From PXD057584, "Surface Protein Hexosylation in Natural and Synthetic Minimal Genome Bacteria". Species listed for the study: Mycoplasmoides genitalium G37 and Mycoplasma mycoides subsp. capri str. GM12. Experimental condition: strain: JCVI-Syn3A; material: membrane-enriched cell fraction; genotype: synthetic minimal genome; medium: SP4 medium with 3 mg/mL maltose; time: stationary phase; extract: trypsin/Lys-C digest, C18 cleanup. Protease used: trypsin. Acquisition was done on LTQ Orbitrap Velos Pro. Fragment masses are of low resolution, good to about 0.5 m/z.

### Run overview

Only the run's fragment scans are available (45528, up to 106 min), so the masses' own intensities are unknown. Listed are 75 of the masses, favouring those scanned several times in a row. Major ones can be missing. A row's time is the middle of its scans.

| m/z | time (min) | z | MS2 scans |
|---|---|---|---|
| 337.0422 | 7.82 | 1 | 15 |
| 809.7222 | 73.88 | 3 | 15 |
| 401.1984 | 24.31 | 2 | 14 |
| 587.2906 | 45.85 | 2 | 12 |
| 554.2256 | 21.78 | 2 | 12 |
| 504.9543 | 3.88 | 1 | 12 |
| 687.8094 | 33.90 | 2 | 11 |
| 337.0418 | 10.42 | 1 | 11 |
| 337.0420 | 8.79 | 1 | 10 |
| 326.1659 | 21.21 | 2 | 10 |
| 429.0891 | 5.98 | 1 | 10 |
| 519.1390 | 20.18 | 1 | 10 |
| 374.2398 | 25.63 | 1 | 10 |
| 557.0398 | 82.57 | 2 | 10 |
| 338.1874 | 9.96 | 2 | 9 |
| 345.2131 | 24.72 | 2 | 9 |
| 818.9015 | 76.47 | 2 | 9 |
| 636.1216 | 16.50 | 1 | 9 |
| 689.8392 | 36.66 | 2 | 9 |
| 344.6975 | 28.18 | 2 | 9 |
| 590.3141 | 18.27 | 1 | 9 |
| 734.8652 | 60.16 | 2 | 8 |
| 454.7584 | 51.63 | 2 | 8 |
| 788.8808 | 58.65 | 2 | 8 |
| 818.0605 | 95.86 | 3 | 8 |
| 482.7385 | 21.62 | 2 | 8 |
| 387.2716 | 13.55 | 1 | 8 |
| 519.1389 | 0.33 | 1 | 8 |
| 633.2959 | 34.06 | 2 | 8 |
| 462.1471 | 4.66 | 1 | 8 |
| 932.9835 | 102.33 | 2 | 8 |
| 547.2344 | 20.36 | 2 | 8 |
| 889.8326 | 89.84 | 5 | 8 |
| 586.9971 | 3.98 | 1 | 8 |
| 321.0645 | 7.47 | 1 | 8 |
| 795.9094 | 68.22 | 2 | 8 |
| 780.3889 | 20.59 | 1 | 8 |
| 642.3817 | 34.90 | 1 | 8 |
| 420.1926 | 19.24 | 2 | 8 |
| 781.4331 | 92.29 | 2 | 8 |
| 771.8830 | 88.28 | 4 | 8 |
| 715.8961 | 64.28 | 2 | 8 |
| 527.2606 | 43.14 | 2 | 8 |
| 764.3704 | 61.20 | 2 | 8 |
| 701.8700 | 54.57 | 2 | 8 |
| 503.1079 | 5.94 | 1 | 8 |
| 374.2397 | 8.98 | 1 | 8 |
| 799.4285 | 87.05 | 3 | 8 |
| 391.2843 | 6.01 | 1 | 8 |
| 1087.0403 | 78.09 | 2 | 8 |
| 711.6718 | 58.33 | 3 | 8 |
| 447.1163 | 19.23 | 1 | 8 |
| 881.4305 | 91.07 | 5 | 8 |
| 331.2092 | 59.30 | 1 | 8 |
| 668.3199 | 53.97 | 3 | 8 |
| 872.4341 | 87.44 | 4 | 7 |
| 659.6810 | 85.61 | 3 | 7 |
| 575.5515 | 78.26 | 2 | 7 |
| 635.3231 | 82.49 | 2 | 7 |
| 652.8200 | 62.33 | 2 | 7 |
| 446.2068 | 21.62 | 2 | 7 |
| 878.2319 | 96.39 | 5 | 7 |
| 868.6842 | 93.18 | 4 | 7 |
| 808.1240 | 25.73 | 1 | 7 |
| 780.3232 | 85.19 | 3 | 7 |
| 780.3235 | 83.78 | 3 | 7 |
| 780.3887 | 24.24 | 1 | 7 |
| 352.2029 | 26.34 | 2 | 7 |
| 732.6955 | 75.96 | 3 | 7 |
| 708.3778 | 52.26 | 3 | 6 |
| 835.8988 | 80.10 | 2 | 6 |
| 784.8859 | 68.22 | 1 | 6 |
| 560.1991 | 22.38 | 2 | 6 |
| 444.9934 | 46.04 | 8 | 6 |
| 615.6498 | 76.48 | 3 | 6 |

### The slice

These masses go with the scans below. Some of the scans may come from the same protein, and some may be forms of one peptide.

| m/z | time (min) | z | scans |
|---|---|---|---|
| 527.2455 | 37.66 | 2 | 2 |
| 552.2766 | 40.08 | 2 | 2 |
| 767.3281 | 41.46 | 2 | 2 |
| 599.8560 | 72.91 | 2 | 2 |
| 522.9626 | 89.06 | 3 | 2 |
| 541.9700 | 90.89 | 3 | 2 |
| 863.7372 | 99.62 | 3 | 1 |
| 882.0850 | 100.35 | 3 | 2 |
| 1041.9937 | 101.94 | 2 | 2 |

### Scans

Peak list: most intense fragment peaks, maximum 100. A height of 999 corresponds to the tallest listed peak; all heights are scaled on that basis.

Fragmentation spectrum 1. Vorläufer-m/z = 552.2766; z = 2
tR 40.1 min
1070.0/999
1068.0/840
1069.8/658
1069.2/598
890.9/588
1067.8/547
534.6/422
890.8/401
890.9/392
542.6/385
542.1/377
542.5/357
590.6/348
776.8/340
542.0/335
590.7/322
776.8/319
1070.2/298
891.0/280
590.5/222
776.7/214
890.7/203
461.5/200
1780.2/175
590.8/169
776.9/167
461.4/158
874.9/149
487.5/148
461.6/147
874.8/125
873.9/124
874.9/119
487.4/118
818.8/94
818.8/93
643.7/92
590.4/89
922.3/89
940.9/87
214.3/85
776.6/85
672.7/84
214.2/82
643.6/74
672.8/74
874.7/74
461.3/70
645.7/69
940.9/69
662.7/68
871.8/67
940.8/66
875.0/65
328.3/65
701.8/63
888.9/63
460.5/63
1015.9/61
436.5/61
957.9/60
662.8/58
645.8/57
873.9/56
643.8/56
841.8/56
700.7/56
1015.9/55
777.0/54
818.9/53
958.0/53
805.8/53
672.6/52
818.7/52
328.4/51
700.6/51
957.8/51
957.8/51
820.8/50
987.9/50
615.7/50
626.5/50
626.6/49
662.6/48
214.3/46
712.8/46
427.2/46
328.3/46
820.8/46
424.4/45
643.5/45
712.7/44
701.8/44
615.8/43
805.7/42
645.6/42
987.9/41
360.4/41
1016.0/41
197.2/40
Peptide: VNNWETNVK
Assignment confidence: 0.65
Not ruled out: n/a
Protein: Guanylate kinase (gmk, Q6MU25, Mycoplasma mycoides), if the peptide is right
Ions assigned:
- b2, 214.3
- b3, 328.3
- y3, 360.4
- y4, 461.5
- y5, 590.6
- a5, 615.7
- b5-NH3, 626.5
- b5, 643.7
- y6, 776.8
- b7-NH3, 841.8
- y7-NH3, 873.9
- y7, 890.9
- b8-NH3, 940.9
- b8, 957.9
- y8-NH3, 987.9

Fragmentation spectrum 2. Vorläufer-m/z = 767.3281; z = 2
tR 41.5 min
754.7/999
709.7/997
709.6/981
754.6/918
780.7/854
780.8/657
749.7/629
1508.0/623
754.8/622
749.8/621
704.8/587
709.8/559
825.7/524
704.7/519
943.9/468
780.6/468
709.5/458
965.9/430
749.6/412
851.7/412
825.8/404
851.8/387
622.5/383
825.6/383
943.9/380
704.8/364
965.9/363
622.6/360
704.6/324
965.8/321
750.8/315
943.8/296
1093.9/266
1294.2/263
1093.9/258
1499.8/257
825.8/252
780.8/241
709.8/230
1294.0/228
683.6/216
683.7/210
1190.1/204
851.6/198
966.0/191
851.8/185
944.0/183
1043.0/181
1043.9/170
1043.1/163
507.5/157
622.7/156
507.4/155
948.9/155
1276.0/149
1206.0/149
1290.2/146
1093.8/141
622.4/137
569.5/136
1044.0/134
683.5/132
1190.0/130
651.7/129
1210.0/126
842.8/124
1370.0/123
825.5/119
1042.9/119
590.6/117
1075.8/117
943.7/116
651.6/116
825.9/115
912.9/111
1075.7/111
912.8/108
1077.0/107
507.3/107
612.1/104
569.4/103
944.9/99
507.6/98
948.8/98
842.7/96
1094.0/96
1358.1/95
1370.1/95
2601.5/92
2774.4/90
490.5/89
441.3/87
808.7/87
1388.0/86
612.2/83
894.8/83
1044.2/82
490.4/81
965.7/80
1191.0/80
Peptide: [Gln->pyro-Glu]-QEAEQNAASDC[Carbamidomethyl]LSK
Assignment confidence: 0.90
Not ruled out: n/a
Protein: Ribonuclease 3 (rnc, Q6MTC9, Mycoplasma mycoides)
Ions assigned:
- b4, 441.3
- y4-NH3, 490.5
- y4, 507.5
- b5, 569.5
- y11++, 612.1
- y5, 622.5
- b6, 683.6
- y6, 709.7
- b7, 754.7
- y7, 780.7
- b8-NH3, 808.7
- b8, 825.7
- y8, 851.7
- b9-H2O, 894.8
- b9, 912.9
- y9-NH3, 948.8
- y9, 965.9
- y10-H2O, 1075.8
- y10, 1093.9
- y12, 1294.0
- b13, 1388.0

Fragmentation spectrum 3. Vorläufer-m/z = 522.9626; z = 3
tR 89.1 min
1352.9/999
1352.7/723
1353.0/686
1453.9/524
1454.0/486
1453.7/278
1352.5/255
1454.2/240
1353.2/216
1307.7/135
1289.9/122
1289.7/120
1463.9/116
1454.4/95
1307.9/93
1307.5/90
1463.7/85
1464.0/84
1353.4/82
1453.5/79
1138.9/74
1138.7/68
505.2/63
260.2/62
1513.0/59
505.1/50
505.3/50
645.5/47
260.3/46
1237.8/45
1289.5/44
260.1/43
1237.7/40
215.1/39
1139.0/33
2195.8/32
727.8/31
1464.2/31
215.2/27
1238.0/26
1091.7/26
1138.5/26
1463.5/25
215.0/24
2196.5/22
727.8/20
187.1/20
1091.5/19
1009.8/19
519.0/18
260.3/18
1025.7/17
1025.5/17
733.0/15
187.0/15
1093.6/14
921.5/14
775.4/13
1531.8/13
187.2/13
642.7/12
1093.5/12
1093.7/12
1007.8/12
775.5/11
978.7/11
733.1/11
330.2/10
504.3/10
Peptide: ITDVLHLEGLTDIK
Assignment confidence: 0.99
Not ruled out: n/a
Protein: Guanylate kinase (gmk, Q6MU25, Mycoplasma mycoides)
Ions assigned:
- b2, 215.1
- y2, 260.2
- b3, 330.2
- b12-H2O++, 645.5
- y13++, 727.8
- y7, 775.4
- b8, 921.5
- b9, 978.7
- y9, 1025.7
- b10, 1091.7
- y10, 1138.9
- y11, 1237.8
- b12-H2O, 1289.9
- b12, 1307.7
- y12, 1352.9
- y13, 1453.9

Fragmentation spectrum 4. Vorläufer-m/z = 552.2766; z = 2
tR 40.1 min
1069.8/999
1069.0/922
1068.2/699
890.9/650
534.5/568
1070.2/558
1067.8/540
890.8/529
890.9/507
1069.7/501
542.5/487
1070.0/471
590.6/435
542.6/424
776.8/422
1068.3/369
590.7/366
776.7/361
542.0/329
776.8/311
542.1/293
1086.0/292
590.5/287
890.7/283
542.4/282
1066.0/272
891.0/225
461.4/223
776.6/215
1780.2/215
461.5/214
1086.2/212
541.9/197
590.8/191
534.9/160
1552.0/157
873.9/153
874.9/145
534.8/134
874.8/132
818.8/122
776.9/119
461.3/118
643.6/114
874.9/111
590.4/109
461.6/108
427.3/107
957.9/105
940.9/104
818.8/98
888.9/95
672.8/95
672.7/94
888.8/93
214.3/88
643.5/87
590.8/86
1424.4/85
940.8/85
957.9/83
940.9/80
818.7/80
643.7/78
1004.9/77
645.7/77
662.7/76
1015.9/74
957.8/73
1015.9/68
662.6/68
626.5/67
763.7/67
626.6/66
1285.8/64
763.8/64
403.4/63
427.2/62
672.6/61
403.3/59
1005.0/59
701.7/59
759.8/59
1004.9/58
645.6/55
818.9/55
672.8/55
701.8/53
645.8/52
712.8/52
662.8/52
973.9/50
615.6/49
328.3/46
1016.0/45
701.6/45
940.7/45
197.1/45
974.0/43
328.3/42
Peptide: VNNWETNVK
Assignment confidence: 0.60
Not ruled out: n/a
Protein: Guanylate kinase (gmk, Q6MU25, Mycoplasma mycoides), if the peptide is right
Ions assigned:
- b2, 214.3
- b3, 328.3
- y4, 461.4
- y5, 590.6
- a5, 615.6
- b5-NH3, 626.5
- b5, 643.6
- y6-NH3, 759.8
- y6, 776.8
- y7, 890.9
- b8-NH3, 940.9
- b8, 957.9
- y8, 1004.9

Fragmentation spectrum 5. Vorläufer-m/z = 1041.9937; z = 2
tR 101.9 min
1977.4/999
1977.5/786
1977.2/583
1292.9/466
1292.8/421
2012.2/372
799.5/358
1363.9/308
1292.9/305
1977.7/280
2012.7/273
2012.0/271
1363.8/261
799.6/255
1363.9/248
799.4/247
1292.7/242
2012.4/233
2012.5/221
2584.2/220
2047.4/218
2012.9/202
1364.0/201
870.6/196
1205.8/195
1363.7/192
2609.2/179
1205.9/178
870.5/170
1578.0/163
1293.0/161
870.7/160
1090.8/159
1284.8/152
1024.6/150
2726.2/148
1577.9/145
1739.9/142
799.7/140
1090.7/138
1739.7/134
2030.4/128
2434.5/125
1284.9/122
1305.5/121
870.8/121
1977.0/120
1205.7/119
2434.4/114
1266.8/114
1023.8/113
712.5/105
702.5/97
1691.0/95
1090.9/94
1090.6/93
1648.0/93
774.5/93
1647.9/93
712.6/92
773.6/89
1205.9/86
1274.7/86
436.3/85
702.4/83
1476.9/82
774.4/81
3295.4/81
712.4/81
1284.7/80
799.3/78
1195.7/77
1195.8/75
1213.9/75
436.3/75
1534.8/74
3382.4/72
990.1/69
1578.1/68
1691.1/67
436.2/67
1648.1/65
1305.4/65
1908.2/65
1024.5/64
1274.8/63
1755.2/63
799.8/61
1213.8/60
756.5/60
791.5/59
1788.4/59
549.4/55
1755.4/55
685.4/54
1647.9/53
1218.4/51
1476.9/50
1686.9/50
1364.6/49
Peptide: DNYLTLASDGYASYIGGFR
Assignment confidence: 0.90
Not ruled out: n/a
Protein: nicotinate phosphoribosyltransferase (TS59_0752, A0AAE2EIG0, Mycoplasma mycoides)
Ions assigned:
- y4, 436.3
- y5, 549.4
- b6-H2O, 702.5
- y6, 712.5
- b7-H2O, 773.6
- b7-NH3, 774.5
- b7, 791.5
- y7, 799.5
- y8, 870.6
- y10, 1090.8
- b11-H2O, 1195.7
- y11, 1205.8
- b11, 1213.9
- b12-H2O, 1266.8
- y12-H2O, 1274.7
- b12, 1284.8
- y12, 1292.9
- y13, 1363.9
- y14, 1476.9
- b14, 1534.8
- y15, 1578.0
- b15, 1648.0
- b16-H2O, 1686.9
- y16, 1691.0

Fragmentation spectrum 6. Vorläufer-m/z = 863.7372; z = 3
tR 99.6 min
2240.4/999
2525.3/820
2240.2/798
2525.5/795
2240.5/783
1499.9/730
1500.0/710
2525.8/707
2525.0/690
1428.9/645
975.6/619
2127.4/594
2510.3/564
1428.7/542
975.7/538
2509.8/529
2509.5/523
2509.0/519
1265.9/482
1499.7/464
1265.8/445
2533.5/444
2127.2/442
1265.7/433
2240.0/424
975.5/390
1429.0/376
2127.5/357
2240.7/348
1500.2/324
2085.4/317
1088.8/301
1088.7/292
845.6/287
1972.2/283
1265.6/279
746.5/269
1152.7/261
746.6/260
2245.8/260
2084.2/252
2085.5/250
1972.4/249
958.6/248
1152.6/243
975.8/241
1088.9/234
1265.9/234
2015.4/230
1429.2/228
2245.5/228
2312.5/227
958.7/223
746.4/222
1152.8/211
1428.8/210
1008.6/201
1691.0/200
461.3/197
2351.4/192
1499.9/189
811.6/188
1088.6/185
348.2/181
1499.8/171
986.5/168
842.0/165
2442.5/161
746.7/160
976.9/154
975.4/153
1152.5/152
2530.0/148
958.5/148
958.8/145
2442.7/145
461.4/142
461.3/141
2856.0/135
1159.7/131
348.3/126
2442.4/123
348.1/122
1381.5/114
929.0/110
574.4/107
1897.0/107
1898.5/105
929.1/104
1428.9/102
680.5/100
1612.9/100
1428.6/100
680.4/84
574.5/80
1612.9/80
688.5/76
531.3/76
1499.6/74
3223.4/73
Peptide: FASPNYDDLEIYALNDGDIINSK via the M+2 peak
Assignment confidence: 0.85
Not ruled out: n/a
Protein: nicotinate phosphoribosyltransferase (TS59_0752, A0AAE2EIG0, Mycoplasma mycoides)
Ions assigned:
- y3, 348.2
- y4, 461.3
- y5, 574.4
- b6, 680.5
- y7, 746.5
- y9-NH3, 958.6
- y9, 975.6
- y10, 1088.8
- b10, 1152.7
- y11, 1159.7
- b11, 1265.9
- b12, 1428.9
- b13, 1499.9
- b14, 1612.9
- b19, 2127.4
- b20, 2240.4
- y21-H2O, 2351.4

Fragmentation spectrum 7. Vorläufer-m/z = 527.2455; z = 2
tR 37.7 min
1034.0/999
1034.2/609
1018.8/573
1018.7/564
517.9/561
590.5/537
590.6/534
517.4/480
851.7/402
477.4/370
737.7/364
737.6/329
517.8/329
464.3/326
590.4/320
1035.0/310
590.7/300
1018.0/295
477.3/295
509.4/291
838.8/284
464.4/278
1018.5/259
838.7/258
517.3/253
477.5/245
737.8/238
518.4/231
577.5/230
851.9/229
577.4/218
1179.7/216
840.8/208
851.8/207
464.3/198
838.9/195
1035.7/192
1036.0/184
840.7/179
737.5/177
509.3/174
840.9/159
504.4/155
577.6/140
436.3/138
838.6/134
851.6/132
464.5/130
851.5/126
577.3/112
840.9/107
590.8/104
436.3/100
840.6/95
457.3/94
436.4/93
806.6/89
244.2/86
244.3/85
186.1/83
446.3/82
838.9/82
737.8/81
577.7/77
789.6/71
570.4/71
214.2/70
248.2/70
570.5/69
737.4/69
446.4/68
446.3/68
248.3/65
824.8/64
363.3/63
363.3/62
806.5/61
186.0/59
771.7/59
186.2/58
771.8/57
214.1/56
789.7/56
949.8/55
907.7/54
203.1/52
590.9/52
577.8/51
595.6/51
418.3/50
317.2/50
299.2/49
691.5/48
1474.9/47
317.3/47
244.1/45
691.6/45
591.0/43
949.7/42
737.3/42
Peptide: DSNFINDTK
Assignment confidence: 0.90
Not ruled out: n/a
Protein: Ribonuclease 3 (rnc, Q6MTC9, Mycoplasma mycoides)
Ions assigned:
- b2, 203.1
- y2, 248.2
- b3-H2O, 299.2
- b3, 317.2
- y3, 363.3
- a4, 436.4
- b4-H2O, 446.3
- b4, 464.3
- y4, 477.4
- prec-H2O++, 517.9
- b5, 577.5
- y5, 590.5
- b6, 691.5
- y6, 737.7
- b7-NH3, 789.6
- b7, 806.6
- y7, 851.7
- b8, 907.7

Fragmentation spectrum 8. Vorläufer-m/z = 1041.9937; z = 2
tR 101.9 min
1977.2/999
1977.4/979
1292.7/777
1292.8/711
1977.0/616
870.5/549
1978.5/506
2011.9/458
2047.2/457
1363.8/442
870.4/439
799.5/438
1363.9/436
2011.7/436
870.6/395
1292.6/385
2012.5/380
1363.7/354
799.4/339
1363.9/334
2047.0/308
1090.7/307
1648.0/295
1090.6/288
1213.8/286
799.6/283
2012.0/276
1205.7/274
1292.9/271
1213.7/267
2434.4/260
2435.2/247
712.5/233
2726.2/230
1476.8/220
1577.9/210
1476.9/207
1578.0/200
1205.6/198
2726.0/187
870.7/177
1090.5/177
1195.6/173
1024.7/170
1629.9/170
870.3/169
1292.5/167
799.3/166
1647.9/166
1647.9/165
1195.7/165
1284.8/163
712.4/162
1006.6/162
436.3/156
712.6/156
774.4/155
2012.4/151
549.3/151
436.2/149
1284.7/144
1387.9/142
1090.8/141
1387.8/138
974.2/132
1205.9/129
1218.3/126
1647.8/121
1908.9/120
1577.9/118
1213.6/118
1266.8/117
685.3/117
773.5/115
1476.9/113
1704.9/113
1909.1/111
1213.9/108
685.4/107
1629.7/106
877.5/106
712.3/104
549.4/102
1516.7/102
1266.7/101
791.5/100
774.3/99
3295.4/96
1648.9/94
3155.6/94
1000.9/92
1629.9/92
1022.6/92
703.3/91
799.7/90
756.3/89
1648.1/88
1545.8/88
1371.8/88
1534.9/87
The same precursor as scan 5 and at about the same time. The peaks in common include that scan's y7, y8, y10, y11, y12, y13, y14 and y15.
Peptide: DNYLTLASDGYASYIGGFR
Assignment confidence: 0.90
Not ruled out: n/a
Protein: nicotinate phosphoribosyltransferase (TS59_0752, A0AAE2EIG0, Mycoplasma mycoides)
Ions assigned:
- y4, 436.3
- y5, 549.3
- b6-NH3, 703.3
- y6, 712.5
- b7-H2O, 773.5
- b7-NH3, 774.4
- b7, 791.5
- y7, 799.5
- y8, 870.5
- a10, 1022.6
- y10, 1090.7
- b11-H2O, 1195.6
- y11, 1205.7
- b11, 1213.8
- b12-H2O, 1266.8
- b12, 1284.8
- y12, 1292.7
- y13, 1363.8
- b13, 1371.8
- y14, 1476.8
- b14-H2O, 1516.7
- b14, 1534.9
- y15, 1577.9
- b15-H2O, 1629.9
- b15, 1648.0
- b16, 1704.9
- b18, 1908.9

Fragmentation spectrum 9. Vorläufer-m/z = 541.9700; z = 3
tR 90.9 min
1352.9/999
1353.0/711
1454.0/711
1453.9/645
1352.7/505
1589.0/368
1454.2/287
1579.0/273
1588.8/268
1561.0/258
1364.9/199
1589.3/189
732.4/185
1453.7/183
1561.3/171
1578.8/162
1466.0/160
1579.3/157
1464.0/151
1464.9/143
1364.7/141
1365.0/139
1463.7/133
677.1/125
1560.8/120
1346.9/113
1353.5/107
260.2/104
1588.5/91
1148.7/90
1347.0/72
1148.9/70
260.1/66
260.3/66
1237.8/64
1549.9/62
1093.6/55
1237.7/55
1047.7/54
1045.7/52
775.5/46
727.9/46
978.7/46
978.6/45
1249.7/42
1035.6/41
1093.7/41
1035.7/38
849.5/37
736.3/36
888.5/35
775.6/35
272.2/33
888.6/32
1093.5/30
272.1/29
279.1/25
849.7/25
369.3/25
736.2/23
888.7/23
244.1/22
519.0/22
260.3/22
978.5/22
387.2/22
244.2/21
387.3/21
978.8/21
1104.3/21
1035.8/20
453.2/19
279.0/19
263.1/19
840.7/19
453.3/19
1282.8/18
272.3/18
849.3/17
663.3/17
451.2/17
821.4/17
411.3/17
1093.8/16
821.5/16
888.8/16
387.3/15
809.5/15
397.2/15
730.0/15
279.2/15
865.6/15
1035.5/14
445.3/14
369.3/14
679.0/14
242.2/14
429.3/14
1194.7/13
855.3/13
Against scan 3, the neutral mass is about 57.02 Da heavier. Shared peaks include that scan's y2, y7, y11, y12 and y13. Moved by the same mass: that scan's b2 to 272.2, b3 to 387.2, b8 to 978.7, b9 to 1035.6, b10 to 1148.7.
Peptide: [Carbamidomethyl]-ITDVLHLEGLTDIK
Assignment confidence: 0.85
Not ruled out: n/a
Protein: Guanylate kinase (gmk, Q6MU25, Mycoplasma mycoides)
Ions assigned:
- y2, 260.2
- b2, 272.2
- b3, 387.2
- y12++, 677.1
- b6, 736.3
- y7, 775.5
- b7, 849.5
- y8, 888.5
- b8, 978.7
- b9, 1035.6
- b10, 1148.7
- y11, 1237.8
- b11, 1249.7
- b12-H2O, 1346.9
- y12, 1352.9
- b12, 1364.9
- y13, 1454.0

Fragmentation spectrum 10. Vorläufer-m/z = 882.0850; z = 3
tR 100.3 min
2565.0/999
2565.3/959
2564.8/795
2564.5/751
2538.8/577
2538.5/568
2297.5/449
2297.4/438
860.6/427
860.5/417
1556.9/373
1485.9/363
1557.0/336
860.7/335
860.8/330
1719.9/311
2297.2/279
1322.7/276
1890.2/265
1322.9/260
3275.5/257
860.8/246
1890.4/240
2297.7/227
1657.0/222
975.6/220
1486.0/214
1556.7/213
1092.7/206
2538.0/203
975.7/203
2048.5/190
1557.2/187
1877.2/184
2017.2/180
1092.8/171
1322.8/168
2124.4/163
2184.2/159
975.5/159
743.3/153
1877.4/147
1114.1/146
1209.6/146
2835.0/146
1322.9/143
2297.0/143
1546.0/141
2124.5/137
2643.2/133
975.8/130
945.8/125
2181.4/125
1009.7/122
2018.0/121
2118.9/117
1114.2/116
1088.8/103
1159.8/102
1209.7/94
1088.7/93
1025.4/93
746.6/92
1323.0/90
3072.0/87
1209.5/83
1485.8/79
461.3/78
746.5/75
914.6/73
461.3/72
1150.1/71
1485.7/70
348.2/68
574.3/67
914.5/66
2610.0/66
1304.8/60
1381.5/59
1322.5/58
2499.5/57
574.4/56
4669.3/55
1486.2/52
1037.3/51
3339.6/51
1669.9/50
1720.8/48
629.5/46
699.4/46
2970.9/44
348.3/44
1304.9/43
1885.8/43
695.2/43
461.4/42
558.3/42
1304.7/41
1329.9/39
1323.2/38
Peptide: [Carbamidomethyl]-FASPNYDDLEIYALNDGDIINSK
Assignment confidence: 0.40
Not ruled out: n/a
Protein: nicotinate phosphoribosyltransferase (TS59_0752, A0AAE2EIG0, Mycoplasma mycoides), if the peptide is right
Ions assigned:
- y3, 348.2
- y4, 461.3
- b5, 574.3
- b12++, 743.3
- y7, 746.6
- y17-H2O++, 945.8
- y9, 975.6
- y10, 1088.8
- b19++, 1092.7
- y11, 1159.8
- b10, 1209.6
- y12, 1322.9
- b12, 1485.9
- b13, 1556.9
- b14, 1669.9
- y17-H2O, 1890.2
- b19, 2184.2
- b20, 2297.5

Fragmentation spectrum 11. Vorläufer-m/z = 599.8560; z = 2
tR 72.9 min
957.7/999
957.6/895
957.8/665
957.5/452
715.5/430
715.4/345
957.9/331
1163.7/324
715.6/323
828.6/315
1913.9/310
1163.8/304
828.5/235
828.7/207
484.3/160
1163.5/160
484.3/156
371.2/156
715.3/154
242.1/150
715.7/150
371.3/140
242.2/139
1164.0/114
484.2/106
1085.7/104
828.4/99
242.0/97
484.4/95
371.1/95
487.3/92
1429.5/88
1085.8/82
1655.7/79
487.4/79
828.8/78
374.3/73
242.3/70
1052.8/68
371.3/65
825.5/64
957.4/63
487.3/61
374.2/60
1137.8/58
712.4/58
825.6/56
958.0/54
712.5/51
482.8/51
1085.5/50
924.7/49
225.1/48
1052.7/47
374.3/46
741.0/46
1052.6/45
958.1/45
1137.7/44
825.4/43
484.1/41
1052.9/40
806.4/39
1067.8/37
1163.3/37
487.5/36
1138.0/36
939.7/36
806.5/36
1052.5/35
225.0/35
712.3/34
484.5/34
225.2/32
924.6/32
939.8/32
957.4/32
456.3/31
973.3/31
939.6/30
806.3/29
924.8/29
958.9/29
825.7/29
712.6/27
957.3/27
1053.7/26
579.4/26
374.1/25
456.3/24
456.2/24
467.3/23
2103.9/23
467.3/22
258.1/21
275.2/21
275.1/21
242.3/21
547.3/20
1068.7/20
Peptide: LQEIVEQIVK
Assignment confidence: 0.40
Not ruled out: LEQIVEQIVK - 0.15
Ions assigned, taking the likeliest candidate:
- b2-NH3, 225.1
- b2, 242.1
- b3, 371.2
- a4, 456.3
- b4-NH3, 467.3
- b4, 484.3
- y4, 487.3
- b6, 712.4
- y6, 715.5
- y7, 828.6
- y8-H2O, 939.7
- y8, 957.7
- b9, 1052.8
- y9, 1085.7

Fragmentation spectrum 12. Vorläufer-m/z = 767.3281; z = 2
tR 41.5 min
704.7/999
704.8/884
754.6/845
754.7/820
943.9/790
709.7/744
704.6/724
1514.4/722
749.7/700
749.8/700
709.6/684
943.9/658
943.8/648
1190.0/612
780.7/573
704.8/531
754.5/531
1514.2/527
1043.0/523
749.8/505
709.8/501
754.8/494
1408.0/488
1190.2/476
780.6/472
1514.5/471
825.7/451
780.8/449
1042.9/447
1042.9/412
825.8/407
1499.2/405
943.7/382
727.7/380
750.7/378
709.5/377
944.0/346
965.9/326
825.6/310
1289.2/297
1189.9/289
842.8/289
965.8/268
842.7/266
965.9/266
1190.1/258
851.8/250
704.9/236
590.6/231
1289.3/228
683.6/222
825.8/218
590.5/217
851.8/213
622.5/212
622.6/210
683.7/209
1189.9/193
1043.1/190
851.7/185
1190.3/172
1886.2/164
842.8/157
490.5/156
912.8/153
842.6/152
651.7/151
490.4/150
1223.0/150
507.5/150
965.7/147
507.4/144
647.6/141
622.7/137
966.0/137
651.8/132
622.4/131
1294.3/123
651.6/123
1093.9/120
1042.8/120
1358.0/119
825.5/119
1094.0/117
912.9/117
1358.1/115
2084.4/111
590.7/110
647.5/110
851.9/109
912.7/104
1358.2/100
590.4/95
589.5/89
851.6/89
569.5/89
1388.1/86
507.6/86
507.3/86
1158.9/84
Same precursor as scan 2 and at about the same time. The peaks in common include scan 2's b9, y4, y5, y6, y7, y8, y9 and y10.
Peptide: [Gln->pyro-Glu]-QEAEQNAASDC[Carbamidomethyl]LSK
Assignment confidence: 0.90
Not ruled out: n/a
Protein: Ribonuclease 3 (rnc, Q6MTC9, Mycoplasma mycoides)
Ions assigned:
- y4-NH3, 490.5
- y4, 507.5
- b5, 569.5
- y5, 622.5
- y12++, 647.6
- b6, 683.6
- y6, 709.7
- b7, 754.6
- y7, 780.7
- b8, 825.7
- y8, 851.8
- b9, 912.8
- y9, 965.9
- y10, 1093.9
- y11, 1223.0

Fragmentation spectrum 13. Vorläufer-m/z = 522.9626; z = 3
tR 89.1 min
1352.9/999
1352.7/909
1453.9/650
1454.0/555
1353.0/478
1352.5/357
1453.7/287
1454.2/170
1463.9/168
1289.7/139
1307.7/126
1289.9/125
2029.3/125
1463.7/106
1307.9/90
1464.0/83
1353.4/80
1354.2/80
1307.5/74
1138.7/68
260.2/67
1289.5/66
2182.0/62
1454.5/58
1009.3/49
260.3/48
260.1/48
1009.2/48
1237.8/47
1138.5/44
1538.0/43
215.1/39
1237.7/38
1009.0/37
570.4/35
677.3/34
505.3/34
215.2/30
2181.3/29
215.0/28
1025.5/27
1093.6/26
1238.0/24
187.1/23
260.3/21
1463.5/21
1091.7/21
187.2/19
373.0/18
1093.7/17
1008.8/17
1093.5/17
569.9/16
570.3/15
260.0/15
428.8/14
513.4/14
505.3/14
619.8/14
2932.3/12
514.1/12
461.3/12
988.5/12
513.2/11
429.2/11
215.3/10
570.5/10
Same precursor as scan 3 and at about the same time. Shared peaks include scan 3's b10, b12, y2, y9, y10, y11, y12 and y13.
Peptide: ITDVLHLEGLTDIK
Assignment confidence: 0.99
Not ruled out: n/a
Protein: Guanylate kinase (gmk, Q6MU25, Mycoplasma mycoides)
Ions assigned:
- a2, 187.1
- b2, 215.1
- y2, 260.2
- y12++, 677.3
- y9, 1025.5
- b10, 1091.7
- y10, 1138.7
- y11, 1237.8
- b12-H2O, 1289.7
- b12, 1307.7
- y12, 1352.9
- y13, 1453.9

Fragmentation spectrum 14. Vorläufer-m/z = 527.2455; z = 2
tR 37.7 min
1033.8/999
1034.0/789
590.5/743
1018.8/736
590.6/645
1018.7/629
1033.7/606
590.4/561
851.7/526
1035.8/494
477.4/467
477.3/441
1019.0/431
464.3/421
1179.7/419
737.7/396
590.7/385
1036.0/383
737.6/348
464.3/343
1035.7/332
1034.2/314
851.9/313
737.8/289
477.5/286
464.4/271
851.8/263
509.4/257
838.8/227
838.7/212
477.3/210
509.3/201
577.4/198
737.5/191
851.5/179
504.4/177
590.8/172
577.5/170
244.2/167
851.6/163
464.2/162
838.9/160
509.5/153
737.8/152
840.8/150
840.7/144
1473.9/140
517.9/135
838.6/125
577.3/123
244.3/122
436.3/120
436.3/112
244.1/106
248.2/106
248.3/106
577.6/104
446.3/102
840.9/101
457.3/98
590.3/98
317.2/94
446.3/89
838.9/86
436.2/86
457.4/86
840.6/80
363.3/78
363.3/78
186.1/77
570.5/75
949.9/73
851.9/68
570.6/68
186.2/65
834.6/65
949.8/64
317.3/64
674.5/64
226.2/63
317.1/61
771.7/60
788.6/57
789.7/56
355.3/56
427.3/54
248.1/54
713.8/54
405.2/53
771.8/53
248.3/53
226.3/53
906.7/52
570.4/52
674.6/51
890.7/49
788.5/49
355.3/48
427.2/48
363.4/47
The same precursor as scan 7 and at about the same time. Shared peaks include scan 7's b4, b5, y2, y3, y4, y5, y6 and y7.
Peptide: DSNFINDTK
Assignment confidence: 0.90
Not ruled out: n/a
Protein: Ribonuclease 3 (rnc, Q6MTC9, Mycoplasma mycoides)
Ions assigned:
- y2, 248.2
- b3, 317.2
- y3, 363.3
- b4-H2O, 446.3
- b4, 464.3
- y4, 477.4
- b5, 577.4
- y5, 590.5
- b6-NH3, 674.5
- y6, 737.7
- b7-H2O, 788.6
- y7-NH3, 834.6
- y7, 851.7
- b8-NH3, 890.7

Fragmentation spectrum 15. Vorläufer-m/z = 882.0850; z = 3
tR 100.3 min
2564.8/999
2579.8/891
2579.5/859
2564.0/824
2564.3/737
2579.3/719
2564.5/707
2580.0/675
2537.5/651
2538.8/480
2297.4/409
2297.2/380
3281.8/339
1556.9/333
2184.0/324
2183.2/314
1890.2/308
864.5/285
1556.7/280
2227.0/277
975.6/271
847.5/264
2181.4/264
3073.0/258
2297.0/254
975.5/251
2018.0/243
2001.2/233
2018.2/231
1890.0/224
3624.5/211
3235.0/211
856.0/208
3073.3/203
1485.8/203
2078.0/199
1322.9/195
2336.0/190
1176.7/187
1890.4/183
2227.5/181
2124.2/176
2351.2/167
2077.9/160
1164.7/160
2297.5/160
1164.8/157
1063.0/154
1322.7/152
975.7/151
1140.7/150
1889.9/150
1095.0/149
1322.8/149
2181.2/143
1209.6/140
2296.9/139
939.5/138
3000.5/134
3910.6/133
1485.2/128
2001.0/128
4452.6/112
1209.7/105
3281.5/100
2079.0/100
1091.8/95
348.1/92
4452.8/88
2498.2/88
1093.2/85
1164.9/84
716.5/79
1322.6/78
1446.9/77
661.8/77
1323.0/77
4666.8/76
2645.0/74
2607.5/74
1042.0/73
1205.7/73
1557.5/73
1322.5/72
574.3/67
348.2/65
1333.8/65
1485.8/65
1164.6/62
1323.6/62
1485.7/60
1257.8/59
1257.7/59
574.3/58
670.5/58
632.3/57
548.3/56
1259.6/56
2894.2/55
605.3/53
Peptide: [Carbamidomethyl]-FASPNYDDLEIYALNDGDIINSK
Assignment confidence: 0.40
Not ruled out: n/a
Protein: nicotinate phosphoribosyltransferase (TS59_0752, A0AAE2EIG0, Mycoplasma mycoides), if the peptide is right
Ions assigned:
- y3, 348.1
- b5, 574.3
- b10++, 605.3
- a8, 939.5
- y9, 975.6
- b10, 1209.6
- y12, 1322.9
- b12, 1485.8
- b13, 1556.9
- y17-H2O, 1890.0
- b20, 2297.4
- y21-H2O, 2351.2
- b22, 2498.2

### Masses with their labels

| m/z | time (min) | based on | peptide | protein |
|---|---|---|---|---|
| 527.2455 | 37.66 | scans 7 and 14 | DSNFINDTK | rnc |
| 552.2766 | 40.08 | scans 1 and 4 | VNNWETNVK (uncertain) | gmk, if the peptide is right |
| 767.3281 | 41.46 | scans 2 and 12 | [Gln->pyro-Glu]-QEAEQNAASDC[Carbamidomethyl]LSK | rnc |
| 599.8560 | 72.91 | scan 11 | LQEIVEQIVK (only a guess) | - |
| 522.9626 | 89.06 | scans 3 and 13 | ITDVLHLEGLTDIK | gmk |
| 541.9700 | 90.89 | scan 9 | [Carbamidomethyl]-ITDVLHLEGLTDIK | gmk |
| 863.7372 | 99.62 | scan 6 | FASPNYDDLEIYALNDGDIINSK via the M+2 peak | nicotinate phosphoribosyltransferase (A0AAE2EIG0) |
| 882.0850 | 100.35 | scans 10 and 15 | [Carbamidomethyl]-FASPNYDDLEIYALNDGDIINSK (only a guess) | nicotinate phosphoribosyltransferase (A0AAE2EIG0), if the peptide is right |
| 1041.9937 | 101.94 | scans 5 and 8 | DNYLTLASDGYASYIGGFR | nicotinate phosphoribosyltransferase (A0AAE2EIG0) |

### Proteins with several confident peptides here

- Scans 2, 7, 12 and 14: 2 peptides of Ribonuclease 3 (rnc, Q6MTC9, Mycoplasma mycoides). These scans cover residues 148-156 and 212-225 of its 232 residues.
- Scans 5, 6 and 8: 2 peptides of nicotinate phosphoribosyltransferase (TS59_0752, A0AAE2EIG0, Mycoplasma mycoides). These scans cover residues 64-86 and 140-158 of its 353 residues. Scans 10 and 15 may belong here too.